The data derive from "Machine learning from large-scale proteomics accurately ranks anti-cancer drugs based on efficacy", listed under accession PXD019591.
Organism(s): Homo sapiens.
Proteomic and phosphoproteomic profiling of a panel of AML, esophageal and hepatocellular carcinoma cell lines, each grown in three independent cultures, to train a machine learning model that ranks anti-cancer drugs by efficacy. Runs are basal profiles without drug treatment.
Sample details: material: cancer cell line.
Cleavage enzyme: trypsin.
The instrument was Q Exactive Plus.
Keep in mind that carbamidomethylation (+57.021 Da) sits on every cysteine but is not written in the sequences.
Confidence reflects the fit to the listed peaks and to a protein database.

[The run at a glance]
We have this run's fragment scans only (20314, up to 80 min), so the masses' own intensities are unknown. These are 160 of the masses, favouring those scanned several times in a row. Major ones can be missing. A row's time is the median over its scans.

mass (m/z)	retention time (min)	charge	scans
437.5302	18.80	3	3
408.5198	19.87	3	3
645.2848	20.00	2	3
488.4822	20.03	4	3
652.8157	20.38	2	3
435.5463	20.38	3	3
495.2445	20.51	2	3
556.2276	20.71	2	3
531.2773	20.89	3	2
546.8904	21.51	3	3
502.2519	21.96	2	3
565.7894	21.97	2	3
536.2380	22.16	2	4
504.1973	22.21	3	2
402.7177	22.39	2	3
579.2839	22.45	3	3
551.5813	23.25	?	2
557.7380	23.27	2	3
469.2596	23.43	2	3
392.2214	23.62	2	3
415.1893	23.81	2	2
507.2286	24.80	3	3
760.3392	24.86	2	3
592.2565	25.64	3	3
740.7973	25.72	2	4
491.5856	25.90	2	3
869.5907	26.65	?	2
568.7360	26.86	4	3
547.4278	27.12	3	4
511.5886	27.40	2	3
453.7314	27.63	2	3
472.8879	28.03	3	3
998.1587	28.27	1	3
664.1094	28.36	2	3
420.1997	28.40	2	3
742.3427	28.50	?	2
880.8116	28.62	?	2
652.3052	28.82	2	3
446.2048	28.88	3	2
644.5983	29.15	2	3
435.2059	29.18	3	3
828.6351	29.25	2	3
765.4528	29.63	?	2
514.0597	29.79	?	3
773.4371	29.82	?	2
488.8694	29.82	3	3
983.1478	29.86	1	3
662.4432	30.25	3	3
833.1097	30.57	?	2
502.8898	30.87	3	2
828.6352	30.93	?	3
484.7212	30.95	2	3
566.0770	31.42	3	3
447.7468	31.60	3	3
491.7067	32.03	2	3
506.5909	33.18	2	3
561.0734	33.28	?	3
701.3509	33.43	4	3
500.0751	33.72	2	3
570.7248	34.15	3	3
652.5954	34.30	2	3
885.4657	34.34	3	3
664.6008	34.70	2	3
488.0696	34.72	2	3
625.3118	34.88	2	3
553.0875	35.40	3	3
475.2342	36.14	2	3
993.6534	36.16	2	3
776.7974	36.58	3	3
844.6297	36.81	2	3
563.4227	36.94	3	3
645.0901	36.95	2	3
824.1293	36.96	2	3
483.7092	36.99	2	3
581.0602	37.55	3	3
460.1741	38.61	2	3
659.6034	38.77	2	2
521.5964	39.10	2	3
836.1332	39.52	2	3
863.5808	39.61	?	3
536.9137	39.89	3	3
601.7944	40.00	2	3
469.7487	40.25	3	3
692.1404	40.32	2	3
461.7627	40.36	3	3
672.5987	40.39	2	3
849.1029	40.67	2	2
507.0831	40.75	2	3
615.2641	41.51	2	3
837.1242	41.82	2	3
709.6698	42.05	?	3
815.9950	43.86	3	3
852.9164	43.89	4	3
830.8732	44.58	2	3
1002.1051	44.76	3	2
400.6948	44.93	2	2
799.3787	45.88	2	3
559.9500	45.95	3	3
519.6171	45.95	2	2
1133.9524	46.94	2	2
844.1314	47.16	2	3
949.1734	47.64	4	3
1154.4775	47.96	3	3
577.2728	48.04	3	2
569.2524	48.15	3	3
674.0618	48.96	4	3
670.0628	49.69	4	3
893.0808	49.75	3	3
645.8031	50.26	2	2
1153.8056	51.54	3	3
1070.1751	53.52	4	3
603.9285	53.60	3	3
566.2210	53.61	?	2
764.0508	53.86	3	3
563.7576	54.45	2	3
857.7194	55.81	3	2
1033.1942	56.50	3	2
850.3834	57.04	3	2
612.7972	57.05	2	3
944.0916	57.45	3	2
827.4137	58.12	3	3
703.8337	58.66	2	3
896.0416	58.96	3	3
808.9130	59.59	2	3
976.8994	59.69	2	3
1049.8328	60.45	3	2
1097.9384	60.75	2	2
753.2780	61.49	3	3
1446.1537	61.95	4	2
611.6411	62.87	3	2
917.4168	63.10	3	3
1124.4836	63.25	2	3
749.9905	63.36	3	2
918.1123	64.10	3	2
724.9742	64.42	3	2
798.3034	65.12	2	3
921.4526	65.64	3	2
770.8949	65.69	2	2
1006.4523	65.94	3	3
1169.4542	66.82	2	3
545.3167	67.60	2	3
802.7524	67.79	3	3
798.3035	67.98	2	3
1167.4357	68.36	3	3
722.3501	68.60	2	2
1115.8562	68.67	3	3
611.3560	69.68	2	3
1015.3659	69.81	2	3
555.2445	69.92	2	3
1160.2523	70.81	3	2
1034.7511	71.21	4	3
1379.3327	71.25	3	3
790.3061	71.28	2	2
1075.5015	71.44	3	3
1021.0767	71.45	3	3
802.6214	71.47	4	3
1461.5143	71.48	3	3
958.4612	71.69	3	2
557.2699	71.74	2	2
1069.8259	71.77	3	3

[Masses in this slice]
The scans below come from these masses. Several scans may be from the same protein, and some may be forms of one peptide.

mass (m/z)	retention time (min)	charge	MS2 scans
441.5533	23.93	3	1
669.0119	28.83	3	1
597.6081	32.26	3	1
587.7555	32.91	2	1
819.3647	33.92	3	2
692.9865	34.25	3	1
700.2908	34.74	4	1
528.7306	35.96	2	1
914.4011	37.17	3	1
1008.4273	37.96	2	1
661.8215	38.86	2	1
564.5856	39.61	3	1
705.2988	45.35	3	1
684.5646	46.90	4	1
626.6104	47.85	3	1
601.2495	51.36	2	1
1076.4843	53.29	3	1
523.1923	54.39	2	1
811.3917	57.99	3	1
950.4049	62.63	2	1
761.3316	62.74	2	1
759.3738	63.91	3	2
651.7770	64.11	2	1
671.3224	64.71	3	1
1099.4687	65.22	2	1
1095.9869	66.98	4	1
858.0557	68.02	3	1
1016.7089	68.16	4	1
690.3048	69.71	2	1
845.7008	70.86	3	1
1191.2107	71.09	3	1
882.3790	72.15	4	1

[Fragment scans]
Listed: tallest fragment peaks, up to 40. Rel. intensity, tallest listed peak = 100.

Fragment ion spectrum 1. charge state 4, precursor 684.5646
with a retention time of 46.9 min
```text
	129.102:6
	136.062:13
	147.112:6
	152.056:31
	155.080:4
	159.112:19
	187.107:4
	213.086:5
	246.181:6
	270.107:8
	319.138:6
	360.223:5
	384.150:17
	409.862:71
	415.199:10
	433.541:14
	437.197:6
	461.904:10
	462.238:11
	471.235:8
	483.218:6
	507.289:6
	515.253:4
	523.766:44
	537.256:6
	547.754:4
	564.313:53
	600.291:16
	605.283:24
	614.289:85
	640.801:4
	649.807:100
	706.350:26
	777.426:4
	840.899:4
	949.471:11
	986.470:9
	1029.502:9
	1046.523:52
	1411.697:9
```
Labelled peaks: none
Peptide call: none found

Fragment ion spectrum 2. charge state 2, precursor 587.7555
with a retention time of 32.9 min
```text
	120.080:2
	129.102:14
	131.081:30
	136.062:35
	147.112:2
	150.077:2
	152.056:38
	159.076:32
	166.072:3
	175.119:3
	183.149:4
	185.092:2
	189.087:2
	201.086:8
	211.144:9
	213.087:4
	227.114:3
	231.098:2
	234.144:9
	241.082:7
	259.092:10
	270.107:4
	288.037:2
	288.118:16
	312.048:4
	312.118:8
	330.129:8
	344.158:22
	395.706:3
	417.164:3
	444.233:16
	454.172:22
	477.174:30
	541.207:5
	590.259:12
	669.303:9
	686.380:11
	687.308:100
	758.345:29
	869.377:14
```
Labelled peaks:
147.112 → y1
234.144 → y2
477.174 → y3
590.259 → y4
687.308 → y5
344.158 → y5(2+)
758.345 → y6
159.076 → b2
288.118 → b3
417.164 → b4
129.102 → y1-18
669.303 → y5-18
869.377 → y7-18
270.107 → b3-18
131.081 → a2
183.149 → internal-PL-28
201.086 → internal-AE
211.144 → internal-PL
231.098 → internal-EE-28
241.082 → internal-EE-18
259.092 → internal-EE
312.118 → internal-AEE-18
330.129 → internal-AEE
454.172 → internal-PLY(ph)
541.207 → internal-PLY(ph)S
Peptide call: SAEEAPLY(ph)SK 0.99
From: Tyrosine-protein phosphatase non-receptor type 18 (PTPN18, Q99952)

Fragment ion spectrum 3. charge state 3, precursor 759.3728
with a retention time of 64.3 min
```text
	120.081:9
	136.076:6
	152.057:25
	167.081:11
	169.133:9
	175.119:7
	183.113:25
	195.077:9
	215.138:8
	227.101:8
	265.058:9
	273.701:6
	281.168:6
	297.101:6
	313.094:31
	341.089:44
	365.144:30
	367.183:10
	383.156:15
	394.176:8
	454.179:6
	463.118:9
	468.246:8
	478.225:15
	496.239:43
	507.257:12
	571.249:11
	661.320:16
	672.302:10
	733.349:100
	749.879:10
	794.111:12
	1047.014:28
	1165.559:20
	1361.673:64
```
Labelled peaks:
394.176 → y3
507.257 → y4
733.349 → y6
367.183 → y6(2+)
1165.559 → y10
1361.673 → y12
749.879 → y13(2+)
183.113 → b2-98
468.246 → b5-98
Peptide call: LS(ph)PTSLVHPVMSTLPELSCK 0.80; LSPTS(ph)LVHPVMSTLPELSCK 0.05
Localization is not certain.
From: LIM domain-containing protein 1 (LIMD1, Q9UGP4)

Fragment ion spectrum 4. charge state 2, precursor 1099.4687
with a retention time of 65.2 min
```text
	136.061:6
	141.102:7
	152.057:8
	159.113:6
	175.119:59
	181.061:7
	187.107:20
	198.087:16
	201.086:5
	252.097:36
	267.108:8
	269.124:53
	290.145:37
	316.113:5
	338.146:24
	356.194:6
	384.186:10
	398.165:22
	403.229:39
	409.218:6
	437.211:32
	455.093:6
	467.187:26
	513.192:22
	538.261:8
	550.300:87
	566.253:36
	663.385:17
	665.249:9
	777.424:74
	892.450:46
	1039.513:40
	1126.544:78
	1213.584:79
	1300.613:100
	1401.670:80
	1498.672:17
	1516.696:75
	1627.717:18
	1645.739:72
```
Labelled peaks:
175.119 → y1
290.145 → y2
403.229 → y3
550.300 → y4
663.385 → y5
777.424 → y6
892.450 → y7
1039.513 → y8
1126.544 → y9
1213.584 → y10
1300.613 → y11
1401.670 → y12
1516.696 → y13
1645.739 → y14
187.107 → b2
1498.672 → y13-18
1627.717 → y14-18
384.186 → b4-98
159.113 → a2
201.086 → internal-AE
316.113 → internal-AED
Peptide call: VSS(ph)QAEDTSSSFDNLFIDR 0.95
From: DNA-directed RNA polymerase II subunit GRINL1A (POLR2M, P0CAP2)

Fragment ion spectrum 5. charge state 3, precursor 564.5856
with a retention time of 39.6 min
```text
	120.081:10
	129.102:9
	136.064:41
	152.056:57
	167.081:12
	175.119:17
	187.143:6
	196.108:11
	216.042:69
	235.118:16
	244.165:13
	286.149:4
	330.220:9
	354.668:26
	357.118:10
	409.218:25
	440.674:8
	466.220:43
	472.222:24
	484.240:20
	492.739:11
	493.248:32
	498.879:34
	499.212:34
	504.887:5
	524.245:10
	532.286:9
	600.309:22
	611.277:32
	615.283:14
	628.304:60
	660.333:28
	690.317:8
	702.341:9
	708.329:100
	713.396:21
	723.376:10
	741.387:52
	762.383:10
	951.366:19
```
Labelled peaks:
175.119 → y1
409.218 → y3
524.245 → y4
611.277 → y5
708.329 → y6
354.668 → y6(2+)
951.366 → y7
286.149 → b2
628.304 → b6
741.387 → b7
196.108 → y3-18(2+)
690.317 → y6-18
723.376 → b7-18
600.309 → a6
713.396 → a7
357.118 → internal-IY(ph)
120.081 → imm F
216.042 → imm Y(ph)
Peptide call: ERPSSAIY(ph)PSDSFR 0.99
From: Rho guanine nucleotide exchange factor 2 (ARHGEF2, Q92974)

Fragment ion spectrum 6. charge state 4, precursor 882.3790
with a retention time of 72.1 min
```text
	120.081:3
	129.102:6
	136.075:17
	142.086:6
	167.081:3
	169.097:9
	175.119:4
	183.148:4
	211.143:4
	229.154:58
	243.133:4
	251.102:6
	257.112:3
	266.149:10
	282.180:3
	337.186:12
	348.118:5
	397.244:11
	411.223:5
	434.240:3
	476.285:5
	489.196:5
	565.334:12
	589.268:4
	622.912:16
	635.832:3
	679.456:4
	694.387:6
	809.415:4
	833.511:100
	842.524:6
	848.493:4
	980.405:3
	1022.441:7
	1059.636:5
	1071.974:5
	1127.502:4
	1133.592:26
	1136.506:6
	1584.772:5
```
Labelled peaks:
175.119 → y1
694.387 → y6
809.415 → y7
1133.592 → y10
635.832 → y11(2+)
142.086 → b1
257.112 → b2
1022.441 → y18-98(2+)
1071.974 → y19-98(2+)
1136.506 → y20-98(2+)
489.196 → b4-18
120.081 → imm F
136.075 → imm Y
Peptide call: (ac)-VDYSVWDHIEVS(ph)DDEDETHPNIDTASLFR 0.60; (ac)-VDYSVWDHIEVSDDEDET(ph)HPNIDTASLFR 0.30
Localization is not certain.
From: Hsp90 co-chaperone Cdc37 (CDC37, Q16543)

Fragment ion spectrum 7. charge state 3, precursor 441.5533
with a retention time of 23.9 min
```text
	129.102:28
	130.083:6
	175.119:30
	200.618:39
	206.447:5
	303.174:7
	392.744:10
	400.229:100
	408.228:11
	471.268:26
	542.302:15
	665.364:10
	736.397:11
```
Labelled peaks:
175.119 → y1
303.174 → y2
400.229 → y3
200.618 → y3(2+)
471.268 → y4
542.302 → y5
Peptide call: KPLTS(ph)SSAAPQR 0.30; KPLTSS(ph)SAAPQR 0.30; KPLTSSS(ph)AAPQR 0.20; KPLT(ph)SSSAAPQR 0.15
Localization is not certain.
From: Microtubule-associated protein RP/EB family member 1 (MAPRE1, Q15691)

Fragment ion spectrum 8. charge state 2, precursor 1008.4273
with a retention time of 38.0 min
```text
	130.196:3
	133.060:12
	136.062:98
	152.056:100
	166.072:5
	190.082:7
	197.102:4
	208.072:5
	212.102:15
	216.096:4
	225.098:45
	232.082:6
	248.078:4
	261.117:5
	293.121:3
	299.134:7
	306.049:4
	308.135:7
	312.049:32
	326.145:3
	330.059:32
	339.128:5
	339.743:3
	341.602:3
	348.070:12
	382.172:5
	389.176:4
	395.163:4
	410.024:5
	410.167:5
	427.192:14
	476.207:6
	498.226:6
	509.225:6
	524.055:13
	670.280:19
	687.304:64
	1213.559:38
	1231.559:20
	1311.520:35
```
Labelled peaks:
133.060 → y1
190.082 → y2
261.117 → y3
389.176 → y5
476.207 → y6
687.304 → y8
225.098 → b2
326.145 → b3
670.280 → y8-17
308.135 → b3-18
395.163 → b4-98
509.225 → b10-98(2+)
1231.559 → b12-98
1311.520 → b12-18
197.102 → a2
216.096 → internal-SGA
299.134 → internal-PNS
427.192 → internal-PNSGA
498.226 → internal-PNSGAA
Peptide call: SHTS(ph)EGAHLDITPNSGAAGN 0.55; SHTSEGAHLDIT(ph)PNSGAAGN 0.40
Localization is not certain.
From: Protein NDRG1 (NDRG1, Q92597)

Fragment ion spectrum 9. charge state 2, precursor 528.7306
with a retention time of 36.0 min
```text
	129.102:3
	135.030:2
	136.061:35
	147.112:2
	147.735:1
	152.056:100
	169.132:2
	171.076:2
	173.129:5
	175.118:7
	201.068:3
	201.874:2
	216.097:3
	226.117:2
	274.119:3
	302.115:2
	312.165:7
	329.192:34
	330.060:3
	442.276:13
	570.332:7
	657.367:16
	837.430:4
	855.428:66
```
Labelled peaks:
175.118 → y1
329.192 → y3
442.276 → y4
570.332 → y5
657.367 → y6
312.165 → y3-17
201.068 → b2-98
302.115 → b3-98
Peptide call: MS(ph)TSQIPGR 0.95
From: Casein kinase I isoform delta (CSNK1D, P48730)

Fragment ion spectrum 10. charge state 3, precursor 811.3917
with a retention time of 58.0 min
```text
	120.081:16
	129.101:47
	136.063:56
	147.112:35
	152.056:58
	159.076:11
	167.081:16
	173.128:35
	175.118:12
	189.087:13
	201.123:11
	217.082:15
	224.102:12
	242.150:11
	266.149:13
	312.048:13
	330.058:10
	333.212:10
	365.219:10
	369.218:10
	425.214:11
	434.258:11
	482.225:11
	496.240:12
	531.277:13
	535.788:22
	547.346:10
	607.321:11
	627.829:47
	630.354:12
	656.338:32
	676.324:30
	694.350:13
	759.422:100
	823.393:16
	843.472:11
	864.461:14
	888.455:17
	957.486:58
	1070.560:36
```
Labelled peaks:
147.112 → y1
333.212 → y3
434.258 → y4
547.346 → y5
759.422 → y7
888.455 → y8
217.082 → b2
482.225 → b5
823.393 → b9
129.101 → y1-18
957.486 → y9-98
1070.560 → y10-98
535.788 → y10-98(2+)
627.829 → y12-98(2+)
656.338 → y13-98(2+)
189.087 → a2
159.076 → internal-AS
173.128 → internal-SL-28
201.123 → internal-SL
266.149 → internal-PPA
365.219 → internal-PPAV
Peptide call: TDPPAVNGASLGPSIS(ph)EPDLTSVK 0.99
From: Tyrosine-protein phosphatase non-receptor type 14 (PTPN14, Q15678)

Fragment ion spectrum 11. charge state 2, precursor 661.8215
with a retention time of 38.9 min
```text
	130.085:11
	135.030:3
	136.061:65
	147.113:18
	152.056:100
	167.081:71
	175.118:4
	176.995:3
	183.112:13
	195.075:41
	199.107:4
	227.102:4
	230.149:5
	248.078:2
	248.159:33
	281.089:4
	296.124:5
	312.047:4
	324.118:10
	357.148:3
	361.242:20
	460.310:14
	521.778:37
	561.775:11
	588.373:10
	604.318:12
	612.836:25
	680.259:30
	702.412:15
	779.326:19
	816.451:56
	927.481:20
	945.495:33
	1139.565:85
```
Labelled peaks:
147.113 → y1
248.159 → y2
361.242 → y3
460.310 → y4
588.373 → y5
702.412 → y6
816.451 → y7
945.495 → y8
521.778 → y9(2+)
281.089 → b2
130.085 → y1-17
230.149 → y2-18
927.481 → y8-18
183.112 → b2-98
612.836 → prec-98(2+)
357.148 → internal-NNQ
Peptide call: LS(ph)PENNQVLTK 0.99
From: Transcription initiation factor TFIID subunit 12 (TAF12, Q16514)

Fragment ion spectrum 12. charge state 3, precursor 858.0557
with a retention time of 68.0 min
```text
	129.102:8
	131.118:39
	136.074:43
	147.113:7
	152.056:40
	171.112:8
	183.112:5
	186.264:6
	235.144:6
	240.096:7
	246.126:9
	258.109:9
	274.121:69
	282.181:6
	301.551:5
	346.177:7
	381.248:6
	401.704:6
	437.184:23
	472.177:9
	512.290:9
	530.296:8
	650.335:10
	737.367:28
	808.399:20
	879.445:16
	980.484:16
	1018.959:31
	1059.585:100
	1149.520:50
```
Labelled peaks: none
Peptide call: unidentified

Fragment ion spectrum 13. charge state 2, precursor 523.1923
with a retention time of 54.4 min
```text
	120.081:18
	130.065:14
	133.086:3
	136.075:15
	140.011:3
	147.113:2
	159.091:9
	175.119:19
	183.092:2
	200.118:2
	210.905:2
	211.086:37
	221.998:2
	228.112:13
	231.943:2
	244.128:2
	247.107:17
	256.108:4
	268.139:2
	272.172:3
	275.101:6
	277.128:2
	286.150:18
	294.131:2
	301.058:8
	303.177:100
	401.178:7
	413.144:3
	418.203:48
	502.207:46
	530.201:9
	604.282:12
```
Labelled peaks:
175.119 → y1
303.177 → y2
418.203 → y3
604.282 → y4
275.101 → b2
286.150 → y2-17
401.178 → y3-17
294.131 → y4-17(2+)
530.201 → b4-98
247.107 → a2
136.075 → imm Y
159.091 → imm W
Peptide call: (pyro)-QYS(ph)WDQR 0.99
From: Protein XRP2 (RP2, O75695)

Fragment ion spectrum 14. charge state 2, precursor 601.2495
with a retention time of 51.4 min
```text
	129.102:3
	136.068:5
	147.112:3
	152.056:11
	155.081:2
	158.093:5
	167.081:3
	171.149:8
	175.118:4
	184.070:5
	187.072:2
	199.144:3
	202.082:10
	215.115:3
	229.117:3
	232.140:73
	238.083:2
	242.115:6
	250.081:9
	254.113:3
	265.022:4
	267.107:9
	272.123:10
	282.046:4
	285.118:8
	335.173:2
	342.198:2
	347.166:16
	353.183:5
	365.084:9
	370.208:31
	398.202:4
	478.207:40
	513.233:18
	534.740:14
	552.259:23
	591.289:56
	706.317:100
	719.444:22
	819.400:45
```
Labelled peaks:
175.118 → y1
232.140 → y2
347.166 → y3
478.207 → y4
591.289 → y5
706.317 → y6
819.400 → y7
282.046 → b2
158.093 → y1-17
215.115 → y2-17
184.070 → b2-98
265.022 → b2-17
285.118 → b3-98
365.084 → b3-18
398.202 → b4-98
513.233 → b5-98
552.259 → prec-98(2+)
229.117 → internal-LD
Peptide call: S(ph)NTLDIMDGR 0.95
From: Protein furry homolog-like (FRYL, O94915)

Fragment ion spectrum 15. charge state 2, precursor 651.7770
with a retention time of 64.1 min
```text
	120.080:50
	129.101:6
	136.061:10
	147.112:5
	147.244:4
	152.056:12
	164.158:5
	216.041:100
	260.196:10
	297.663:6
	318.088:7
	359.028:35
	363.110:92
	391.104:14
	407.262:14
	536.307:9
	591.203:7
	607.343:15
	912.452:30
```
Labelled peaks:
147.112 → y1
260.196 → y2
407.262 → y3
536.307 → y4
607.343 → y5
912.452 → y8
391.104 → b2
129.101 → y1-18
216.041 → a1
363.110 → a2
120.080 → imm F
Peptide call: Y(ph)FSSMAEFLK 0.99
From: U4/U6 small nuclear ribonucleoprotein Prp31 (PRPF31, Q8WWY3)

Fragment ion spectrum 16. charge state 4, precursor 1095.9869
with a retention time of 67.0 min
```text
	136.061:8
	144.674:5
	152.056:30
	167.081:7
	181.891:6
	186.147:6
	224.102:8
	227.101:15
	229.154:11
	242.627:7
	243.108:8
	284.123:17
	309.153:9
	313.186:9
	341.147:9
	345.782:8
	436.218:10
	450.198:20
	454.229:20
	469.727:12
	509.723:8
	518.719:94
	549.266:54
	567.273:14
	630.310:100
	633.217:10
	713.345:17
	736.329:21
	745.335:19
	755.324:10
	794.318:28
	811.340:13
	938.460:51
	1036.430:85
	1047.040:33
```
Labelled peaks:
630.310 → y5
1036.430 → y8
518.719 → y8(2+)
794.318 → y13(2+)
713.345 → y6-98
938.460 → y8-98
469.727 → y8-98(2+)
509.723 → y8-18(2+)
745.335 → y13-98(2+)
227.101 → internal-PE
284.123 → internal-PEG
Peptide call: FATSLPHFPGCAGPTEDELSLPEGPSVPSS(ph)SLPQT(ph)PEQEK 0.25; FATSLPHFPGCAGPTEDELSLPEGPSVPS(ph)SSLPQT(ph)PEQEK 0.20; FATSLPHFPGCAGPTEDELSLPEGPSVPSSS(ph)LPQT(ph)PEQEK 0.10
Localization is not certain.
From: WD repeat-containing protein 62 (WDR62, O43379), if the peptide is right

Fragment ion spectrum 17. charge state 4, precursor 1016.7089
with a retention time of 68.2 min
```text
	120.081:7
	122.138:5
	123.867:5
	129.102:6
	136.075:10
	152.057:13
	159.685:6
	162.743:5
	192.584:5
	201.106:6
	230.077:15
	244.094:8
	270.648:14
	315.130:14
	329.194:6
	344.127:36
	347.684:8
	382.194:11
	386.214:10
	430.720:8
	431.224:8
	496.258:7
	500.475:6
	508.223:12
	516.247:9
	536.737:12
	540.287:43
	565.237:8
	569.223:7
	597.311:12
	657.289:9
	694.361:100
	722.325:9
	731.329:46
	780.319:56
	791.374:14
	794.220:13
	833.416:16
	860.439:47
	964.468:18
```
Labelled peaks:
329.194 → y3
386.214 → y4
540.287 → y6
270.648 → y6(2+)
597.311 → y7
694.361 → y8
347.684 → y8(2+)
508.223 → y11(2+)
536.737 → y12(2+)
565.237 → y13(2+)
780.319 → y17(2+)
230.077 → b2
657.289 → b6
382.194 → y9-98(2+)
860.439 → y10-98
430.720 → y10-98(2+)
516.247 → y13-98(2+)
731.329 → y17-98(2+)
569.223 → b5-17
244.094 → internal-NE
315.130 → internal-NEA
344.127 → internal-PMD
136.075 → imm Y
431.224 → y10-98(2+) M+1
Peptide call: NDINEAVALLTNERPGLDYGGYEPMDSGGGPS(ph)PGPGGGPR 0.90
From: Ubiquitin carboxyl-terminal hydrolase 24 (USP24, Q9UPU5)

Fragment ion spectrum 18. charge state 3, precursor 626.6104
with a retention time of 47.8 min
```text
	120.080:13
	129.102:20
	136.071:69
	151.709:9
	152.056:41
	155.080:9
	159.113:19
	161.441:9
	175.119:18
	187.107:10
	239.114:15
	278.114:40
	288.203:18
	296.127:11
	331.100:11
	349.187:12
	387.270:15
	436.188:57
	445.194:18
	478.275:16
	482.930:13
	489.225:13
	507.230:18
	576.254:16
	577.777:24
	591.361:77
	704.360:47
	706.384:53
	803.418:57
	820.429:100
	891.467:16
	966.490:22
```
Labelled peaks:
288.203 → y2
387.270 → y3
591.361 → y5
706.384 → y6
820.429 → y7
891.467 → y8
239.114 → b2
507.230 → b5
489.225 → b5-18
576.254 → b6-98
445.194 → b9-98(2+)
155.080 → internal-GP
120.080 → imm F
Peptide call: HTGPNS(ph)PDTANDGFVRL 0.98
From: Heterogeneous nuclear ribonucleoprotein H (HNRNPH1, P31943) (or a close relative)

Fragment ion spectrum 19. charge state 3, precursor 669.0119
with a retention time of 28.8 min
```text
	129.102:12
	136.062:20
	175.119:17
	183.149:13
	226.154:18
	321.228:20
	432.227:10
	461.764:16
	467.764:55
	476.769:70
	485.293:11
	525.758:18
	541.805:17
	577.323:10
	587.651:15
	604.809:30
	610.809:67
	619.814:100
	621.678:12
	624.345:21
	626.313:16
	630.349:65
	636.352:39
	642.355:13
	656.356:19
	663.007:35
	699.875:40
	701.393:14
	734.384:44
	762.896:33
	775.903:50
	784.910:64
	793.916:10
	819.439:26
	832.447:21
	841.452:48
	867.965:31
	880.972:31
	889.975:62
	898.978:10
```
Labelled peaks:
175.119 → y1
701.393 → y6
541.805 → y9(2+)
577.323 → y10(2+)
656.356 → y12(2+)
699.875 → y13(2+)
626.313 → y17(3+)
226.154 → b2
734.384 → y14-98(2+)
784.910 → y15-98(2+)
841.452 → y16-98(2+)
889.975 → y17-98(2+)
321.228 → b3-18
636.352 → prec-98(3+)
663.007 → prec-18(3+)
Peptide call: KPLTS(ph)SSAAPQRPISTQR 0.90
From: Microtubule-associated protein RP/EB family member 1 (MAPRE1, Q15691)

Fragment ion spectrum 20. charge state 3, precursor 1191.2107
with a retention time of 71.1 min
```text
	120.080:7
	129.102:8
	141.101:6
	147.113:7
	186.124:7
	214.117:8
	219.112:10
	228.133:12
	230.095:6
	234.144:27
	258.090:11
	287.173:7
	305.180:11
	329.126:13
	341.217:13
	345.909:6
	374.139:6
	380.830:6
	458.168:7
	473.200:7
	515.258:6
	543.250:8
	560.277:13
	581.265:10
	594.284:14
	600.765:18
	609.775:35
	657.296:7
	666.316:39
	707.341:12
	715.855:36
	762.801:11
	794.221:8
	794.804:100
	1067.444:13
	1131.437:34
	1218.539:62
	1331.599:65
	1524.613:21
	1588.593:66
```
Labelled peaks:
147.113 → y1
1131.437 → y9
1588.593 → y13
794.804 → y13(2+)
219.112 → b2
560.277 → b5
1218.539 → b11
129.102 → y1-18
287.173 → y3-98
543.250 → b5-17
186.124 → internal-NV-28
214.117 → internal-NV
228.133 → internal-LN
230.095 → internal-PC-28
258.090 → internal-PC
329.126 → internal-PCA
341.217 → internal-LIN
374.139 → internal-PEM(ox)
458.168 → internal-PCAE
120.080 → imm F
Peptide call: FALNNPEM(ox)VEGLVLINVNPCAEGWMDWAAS(ph)K 0.60
From: Protein NDRG1 (NDRG1, Q92597), if the peptide is right

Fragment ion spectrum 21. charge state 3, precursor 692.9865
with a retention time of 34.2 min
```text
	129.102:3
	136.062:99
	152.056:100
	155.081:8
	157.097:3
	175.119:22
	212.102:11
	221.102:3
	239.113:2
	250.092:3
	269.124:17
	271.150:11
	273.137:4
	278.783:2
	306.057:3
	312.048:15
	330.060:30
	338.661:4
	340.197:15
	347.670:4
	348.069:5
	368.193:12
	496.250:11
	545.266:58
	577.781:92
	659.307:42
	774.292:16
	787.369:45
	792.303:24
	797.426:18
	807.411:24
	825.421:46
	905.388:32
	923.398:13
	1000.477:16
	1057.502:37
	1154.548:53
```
Labelled peaks:
175.119 → y1
545.266 → y5
273.137 → y5(2+)
659.307 → y6
787.369 → y7
1000.477 → y10
1057.502 → y11
1154.548 → y12
577.781 → y12(2+)
271.150 → b2
923.398 → b8
792.303 → b7-18
825.421 → b8-98
905.388 → b8-18
129.102 → internal-GV-28
155.081 → internal-PG
157.097 → internal-GV
212.102 → internal-NP
269.124 → internal-PGGG
368.193 → internal-PGGGV
496.250 → internal-PGGGVQ
Peptide call: RNPS(ph)SSTLPGGGVQNPSADR 0.35; RNPSS(ph)STLPGGGVQNPSADR 0.30; RNPSSS(ph)TLPGGGVQNPSADR 0.20
Localization is not certain.
From: ADP-ribosylation factor-binding protein GGA2 (GGA2, Q9UJY4)

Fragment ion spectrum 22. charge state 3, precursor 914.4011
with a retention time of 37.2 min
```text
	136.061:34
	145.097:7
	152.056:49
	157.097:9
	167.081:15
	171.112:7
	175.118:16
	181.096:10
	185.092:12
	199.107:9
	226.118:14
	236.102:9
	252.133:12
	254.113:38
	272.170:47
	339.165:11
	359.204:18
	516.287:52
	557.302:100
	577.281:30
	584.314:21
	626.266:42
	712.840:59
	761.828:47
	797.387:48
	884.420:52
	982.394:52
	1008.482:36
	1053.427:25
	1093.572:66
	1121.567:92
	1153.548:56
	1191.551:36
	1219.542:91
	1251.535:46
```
Labelled peaks:
175.118 → y1
272.170 → y2
359.204 → y3
557.302 → y5
982.394 → y10
1053.427 → y11
1251.535 → y13
626.266 → y13(2+)
761.828 → y16(2+)
584.314 → b6
1219.542 → b12
797.387 → y9-98
884.420 → y10-98
1153.548 → y13-98
577.281 → y13-98(2+)
712.840 → y16-98(2+)
226.118 → b3-18
1008.482 → b11-98
1121.567 → b12-98
145.097 → a2
1191.551 → a12
157.097 → internal-SP-28
167.081 → internal-SP-18
171.112 → internal-PT-28
181.096 → internal-PT-18
185.092 → internal-SP
199.107 → internal-PT
Peptide call: ATASPRPSS(ph)GNIPSSPTASGGGS(ph)PTSPR 0.40; ATASPRPS(ph)SGNIPSSPTASGGGS(ph)PTSPR 0.40; ATAS(ph)PRPSSGNIPSSPTASGGGS(ph)PTSPR 0.05
Localization is not certain.
From: Bridging integrator 2 (BIN2, Q9UBW5)

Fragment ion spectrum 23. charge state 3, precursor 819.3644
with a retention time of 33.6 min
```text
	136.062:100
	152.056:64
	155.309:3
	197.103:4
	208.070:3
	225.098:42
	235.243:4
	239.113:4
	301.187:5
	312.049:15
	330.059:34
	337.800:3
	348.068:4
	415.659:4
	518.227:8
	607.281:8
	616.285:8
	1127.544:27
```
Labelled peaks:
301.187 → y3
1127.544 → y13
225.098 → b2
518.227 → b10(2+)
616.285 → b12-98(2+)
197.103 → a2
Peptide call: SHTSEGAHLDIT(ph)PNSGAAGNSAGPK 0.55
From: Protein NDRG1 (NDRG1, Q92597), if the peptide is right

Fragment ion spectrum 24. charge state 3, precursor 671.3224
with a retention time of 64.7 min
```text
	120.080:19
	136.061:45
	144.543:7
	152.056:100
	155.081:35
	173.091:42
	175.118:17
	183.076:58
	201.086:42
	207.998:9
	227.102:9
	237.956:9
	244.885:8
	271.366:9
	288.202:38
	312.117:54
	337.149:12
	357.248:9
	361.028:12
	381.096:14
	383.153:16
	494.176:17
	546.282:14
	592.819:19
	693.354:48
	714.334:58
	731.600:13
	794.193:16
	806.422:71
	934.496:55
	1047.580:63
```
Labelled peaks:
175.118 → y1
288.202 → y2
546.282 → y4
693.354 → y5
934.496 → y7
1047.580 → y8
592.819 → y9(2+)
714.334 → y10(2+)
201.086 → b2
183.076 → b2-18
312.117 → b3-18
383.153 → b4-18
173.091 → a2
381.096 → internal-Y(ph)H
494.176 → internal-IY(ph)H
120.080 → imm F
Peptide call: EAEAAIY(ph)HLQLFEELR 0.99
From: Pyruvate kinase PKM (PKM, P14618)

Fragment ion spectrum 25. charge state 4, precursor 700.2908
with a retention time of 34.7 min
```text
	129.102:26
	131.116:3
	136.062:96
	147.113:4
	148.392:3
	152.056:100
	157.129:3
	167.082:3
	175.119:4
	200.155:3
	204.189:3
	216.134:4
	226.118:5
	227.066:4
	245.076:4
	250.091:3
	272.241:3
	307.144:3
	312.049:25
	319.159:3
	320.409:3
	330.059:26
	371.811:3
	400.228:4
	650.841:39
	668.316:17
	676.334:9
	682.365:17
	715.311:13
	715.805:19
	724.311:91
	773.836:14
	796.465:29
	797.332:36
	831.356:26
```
Labelled peaks: none
Peptide call: none found

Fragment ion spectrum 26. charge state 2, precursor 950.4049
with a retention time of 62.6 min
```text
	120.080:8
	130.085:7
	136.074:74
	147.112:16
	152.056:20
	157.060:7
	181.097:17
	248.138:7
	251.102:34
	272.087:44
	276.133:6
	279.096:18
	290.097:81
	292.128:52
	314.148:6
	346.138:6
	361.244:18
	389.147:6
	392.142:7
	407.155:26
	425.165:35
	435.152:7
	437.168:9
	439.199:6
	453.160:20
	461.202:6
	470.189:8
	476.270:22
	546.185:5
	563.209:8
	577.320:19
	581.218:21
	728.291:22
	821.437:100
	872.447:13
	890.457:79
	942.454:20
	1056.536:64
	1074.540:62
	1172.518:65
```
Labelled peaks:
147.112 → y1
361.244 → y3
476.270 → y4
577.320 → y5
821.437 → y7
1172.518 → y10
290.097 → b3
453.160 → b4
581.218 → b5
728.291 → b6
130.085 → y1-17
890.457 → y8-98
1074.540 → y10-98
157.060 → b2-18
272.087 → b3-18
435.152 → b4-18
563.209 → b5-18
425.165 → a4
248.138 → internal-QF-28
251.102 → internal-DY-28
276.133 → internal-QF
279.096 → internal-DY
292.128 → internal-YQ
407.155 → internal-DYQ
439.199 → internal-YQF
461.202 → internal-PFTD
120.080 → imm F
136.074 → imm Y
Peptide call: SSDYQFPSS(ph)PFTDTLK 0.95; SSDYQFPS(ph)SPFTDTLK 0.05
Localization is not certain.
From: Protein TASOR (TASOR, Q9UK61)

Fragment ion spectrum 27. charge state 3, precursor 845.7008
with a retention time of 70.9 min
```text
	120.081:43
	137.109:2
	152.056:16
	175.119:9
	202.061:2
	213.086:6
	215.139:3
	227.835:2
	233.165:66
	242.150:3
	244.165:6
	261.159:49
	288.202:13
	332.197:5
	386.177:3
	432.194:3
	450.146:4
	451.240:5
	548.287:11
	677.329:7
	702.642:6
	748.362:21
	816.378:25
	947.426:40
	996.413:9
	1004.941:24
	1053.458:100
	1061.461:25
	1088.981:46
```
Labelled peaks:
175.119 → y1
288.202 → y2
548.287 → y4
677.329 → y5
748.362 → y6
432.194 → y7(2+)
996.413 → y15(2+)
261.159 → b2
332.197 → b3
1061.461 → y9-98
816.378 → y13-98(2+)
947.426 → y15-98(2+)
1004.941 → y16-98(2+)
1053.458 → y17-98(2+)
1088.981 → y18-98(2+)
233.165 → a2
213.086 → internal-PD
120.081 → imm F
Peptide call: FLAPDFDRWLDES(ph)DAEMELR 0.99
From: Very-long-chain (3R)-3-hydroxyacyl-CoA dehydratase 3 (HACD3, Q9P035)

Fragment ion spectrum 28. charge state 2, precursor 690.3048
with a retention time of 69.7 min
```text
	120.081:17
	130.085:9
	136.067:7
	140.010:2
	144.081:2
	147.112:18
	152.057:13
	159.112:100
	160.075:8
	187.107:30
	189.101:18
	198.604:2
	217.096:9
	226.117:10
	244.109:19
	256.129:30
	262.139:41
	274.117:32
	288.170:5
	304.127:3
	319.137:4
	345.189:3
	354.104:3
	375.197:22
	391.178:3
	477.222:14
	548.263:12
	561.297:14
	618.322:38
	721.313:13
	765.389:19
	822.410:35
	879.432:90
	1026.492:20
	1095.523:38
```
Labelled peaks:
147.112 → y1
262.139 → y2
561.297 → y4
618.322 → y5
765.389 → y6
822.410 → y7
879.432 → y8
1026.492 → y9
187.107 → b2
354.104 → b3
130.085 → y1-17
1095.523 → y10-98
548.263 → y10-98(2+)
256.129 → b3-98
159.112 → a2
244.109 → internal-GW
319.137 → internal-GGFG
391.178 → internal-FGW
120.081 → imm F
Peptide call: SVS(ph)FGGFGWIDK 0.99
From: Rap1 GTPase-activating protein 2 (RAP1GAP2, Q684P5)

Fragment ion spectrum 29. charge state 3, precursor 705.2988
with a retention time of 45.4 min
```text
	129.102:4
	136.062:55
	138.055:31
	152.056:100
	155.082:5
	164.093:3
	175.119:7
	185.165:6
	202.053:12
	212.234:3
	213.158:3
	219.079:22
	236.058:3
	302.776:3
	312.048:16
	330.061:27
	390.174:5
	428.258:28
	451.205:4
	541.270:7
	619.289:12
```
Labelled peaks:
175.119 → y1
428.258 → y4
390.174 → y7(2+)
219.079 → b2
155.082 → b2-64
619.289 → b12-98(2+)
Peptide call: AM(ox)VS(ph)PFHSPPSTPSS(ph)PGVR 0.25; AM(ox)VSPFHS(ph)PPSTPSS(ph)PGVR 0.15
Localization is not certain.
From: CapZ-interacting protein (RCSD1, Q6JBY9), if the peptide is right

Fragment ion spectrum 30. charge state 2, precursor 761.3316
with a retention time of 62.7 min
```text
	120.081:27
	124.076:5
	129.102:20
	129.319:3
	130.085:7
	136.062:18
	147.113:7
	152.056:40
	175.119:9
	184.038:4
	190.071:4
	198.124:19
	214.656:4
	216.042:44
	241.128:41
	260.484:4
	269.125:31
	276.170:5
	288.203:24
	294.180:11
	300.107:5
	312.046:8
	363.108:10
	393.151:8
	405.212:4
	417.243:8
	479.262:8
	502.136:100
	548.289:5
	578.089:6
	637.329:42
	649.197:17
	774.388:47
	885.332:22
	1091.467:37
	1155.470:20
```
Labelled peaks:
147.113 → y1
294.180 → y2
479.262 → y4
637.329 → y6
774.388 → y7
502.136 → b3
885.332 → b6
129.102 → y1-18
130.085 → y1-17
276.170 → y2-18
405.212 → y3-17
120.081 → imm F
216.042 → imm Y(ph)
Peptide call: (pyro)-QFY(ph)FVHSAGQFK 0.99
From: Ankyrin repeat domain-containing protein 27 (ANKRD27, Q96NW4)

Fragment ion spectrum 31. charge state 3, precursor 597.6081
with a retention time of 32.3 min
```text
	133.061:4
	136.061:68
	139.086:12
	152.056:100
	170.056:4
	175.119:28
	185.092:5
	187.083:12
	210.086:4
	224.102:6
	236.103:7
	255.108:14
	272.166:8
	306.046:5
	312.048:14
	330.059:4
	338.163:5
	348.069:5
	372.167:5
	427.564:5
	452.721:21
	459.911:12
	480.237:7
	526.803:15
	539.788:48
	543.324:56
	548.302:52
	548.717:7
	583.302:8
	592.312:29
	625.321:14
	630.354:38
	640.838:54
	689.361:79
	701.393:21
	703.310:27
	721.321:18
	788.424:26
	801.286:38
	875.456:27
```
Labelled peaks:
175.119 → y1
543.324 → y5
272.166 → y5(2+)
630.354 → y6
701.393 → y7
788.424 → y8
875.456 → y9
721.321 → b7-98
801.286 → b7-18
Peptide call: RYSSSGT(ph)PSSASPALSR 0.25; RYSSS(ph)GTPSSASPALSR 0.20; RYSS(ph)SGTPSSASPALSR 0.20; RYS(ph)SSGTPSSASPALSR 0.20
Localization is not certain.
From: Nuclear factor of activated T-cells, cytoplasmic 4 (NFATC4, Q14934)

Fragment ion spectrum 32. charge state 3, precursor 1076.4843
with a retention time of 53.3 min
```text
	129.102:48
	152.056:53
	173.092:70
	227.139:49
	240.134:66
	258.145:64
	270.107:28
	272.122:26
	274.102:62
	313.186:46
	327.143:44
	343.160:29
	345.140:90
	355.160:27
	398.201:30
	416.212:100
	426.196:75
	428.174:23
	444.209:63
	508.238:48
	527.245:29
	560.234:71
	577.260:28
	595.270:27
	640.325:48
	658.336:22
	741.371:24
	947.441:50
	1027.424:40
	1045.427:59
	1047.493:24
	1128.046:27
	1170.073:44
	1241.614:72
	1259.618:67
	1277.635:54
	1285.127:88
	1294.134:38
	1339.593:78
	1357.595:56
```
Labelled peaks:
173.092 → b2
345.140 → b4
444.209 → b5
658.336 → b7
129.102 → y1-18
258.145 → y2-18
508.238 → y4-98
595.270 → y5-98
1045.427 → y9-98
1357.595 → y12-98
270.107 → b3-18
426.196 → b5-18
527.245 → b6-18
640.325 → b7-18
741.371 → b8-18
416.212 → a5
272.122 → internal-DGV
274.102 → internal-TDG
313.186 → internal-PSK
Peptide call: ATDGVTLTGINQTGDQSLPSKPS(ph)SVSS(ph)YEK 0.35; ATDGVTLTGINQTGDQSLPSKPSS(ph)VSS(ph)YEK 0.35; ATDGVTLTGINQTGDQSLPSKPS(ph)SVS(ph)SYEK 0.10; ATDGVTLTGINQTGDQSLPSKPSS(ph)VS(ph)SYEK 0.05
Localization is not certain.
From: Isoform 2 of Protein kinase C and casein kinase substrate in neurons protein 2 (PACSIN2, Q9UNF0-2), if the peptide is right

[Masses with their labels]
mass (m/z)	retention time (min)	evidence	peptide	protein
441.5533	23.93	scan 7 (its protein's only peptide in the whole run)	KPLTS(ph)SSAAPQR (site uncertain)	MAPRE1 (rests on one peptide)
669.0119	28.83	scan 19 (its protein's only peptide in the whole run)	KPLTS(ph)SSAAPQRPISTQR	MAPRE1 (rests on one peptide)
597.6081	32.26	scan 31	RYSSSGT(ph)PSSASPALSR (site uncertain)	NFATC4
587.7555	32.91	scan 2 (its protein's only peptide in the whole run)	SAEEAPLY(ph)SK	PTPN18 (rests on one peptide)
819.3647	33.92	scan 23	SHTSEGAHLDIT(ph)PNSGAAGNSAGPK (uncertain)	NDRG1, if the peptide is right
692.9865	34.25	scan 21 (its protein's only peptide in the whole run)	RNPS(ph)SSTLPGGGVQNPSADR (site uncertain)	GGA2 (rests on one peptide)
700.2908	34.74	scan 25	unknown	-
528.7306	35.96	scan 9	MS(ph)TSQIPGR	CSNK1D
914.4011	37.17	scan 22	ATASPRPSS(ph)GNIPSSPTASGGGS(ph)PTSPR (site uncertain)	BIN2
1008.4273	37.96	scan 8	SHTS(ph)EGAHLDITPNSGAAGN (site uncertain)	NDRG1
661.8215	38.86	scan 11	LS(ph)PENNQVLTK	TAF12
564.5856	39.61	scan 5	ERPSSAIY(ph)PSDSFR	ARHGEF2
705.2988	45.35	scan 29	AM(ox)VS(ph)PFHSPPSTPSS(ph)PGVR (only a guess)	RCSD1, if the peptide is right
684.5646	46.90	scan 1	unknown	-
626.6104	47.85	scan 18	HTGPNS(ph)PDTANDGFVRL	HNRNPH1 (or a close relative)
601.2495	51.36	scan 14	S(ph)NTLDIMDGR	FRYL
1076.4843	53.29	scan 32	ATDGVTLTGINQTGDQSLPSKPS(ph)SVSS(ph)YEK (only a guess)	PACSIN2, if the peptide is right
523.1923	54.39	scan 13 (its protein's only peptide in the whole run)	(pyro)-QYS(ph)WDQR	RP2 (rests on one peptide)
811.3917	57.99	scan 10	TDPPAVNGASLGPSIS(ph)EPDLTSVK	PTPN14
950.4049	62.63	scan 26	SSDYQFPSS(ph)PFTDTLK (site uncertain)	TASOR
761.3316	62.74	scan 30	(pyro)-QFY(ph)FVHSAGQFK	ANKRD27
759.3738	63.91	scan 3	LS(ph)PTSLVHPVMSTLPELSCK (site uncertain)	LIMD1
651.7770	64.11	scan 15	Y(ph)FSSMAEFLK	PRPF31
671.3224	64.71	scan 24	EAEAAIY(ph)HLQLFEELR	PKM
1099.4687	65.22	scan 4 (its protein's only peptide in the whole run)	VSS(ph)QAEDTSSSFDNLFIDR	POLR2M (rests on one peptide)
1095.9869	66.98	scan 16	FATSLPHFPGCAGPTEDELSLPEGPSVPSS(ph)SLPQT(ph)PEQEK (only a guess)	WDR62, if the peptide is right
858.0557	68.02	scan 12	unknown	-
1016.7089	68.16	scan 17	NDINEAVALLTNERPGLDYGGYEPMDSGGGPS(ph)PGPGGGPR	USP24
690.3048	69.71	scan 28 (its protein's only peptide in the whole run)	SVS(ph)FGGFGWIDK	RAP1GAP2 (rests on one peptide)
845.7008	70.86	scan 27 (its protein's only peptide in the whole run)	FLAPDFDRWLDES(ph)DAEMELR	HACD3 (rests on one peptide)
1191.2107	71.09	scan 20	FALNNPEM(ox)VEGLVLINVNPCAEGWMDWAAS(ph)K (uncertain)	NDRG1, if the peptide is right
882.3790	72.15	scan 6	(ac)-VDYSVWDHIEVS(ph)DDEDETHPNIDTASLFR (site uncertain)	CDC37

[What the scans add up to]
- Scans 7 and 19: 2 peptides of Microtubule-associated protein RP/EB family member 1 (MAPRE1, Q15691). These scans cover residues 151-168 of its 268 residues.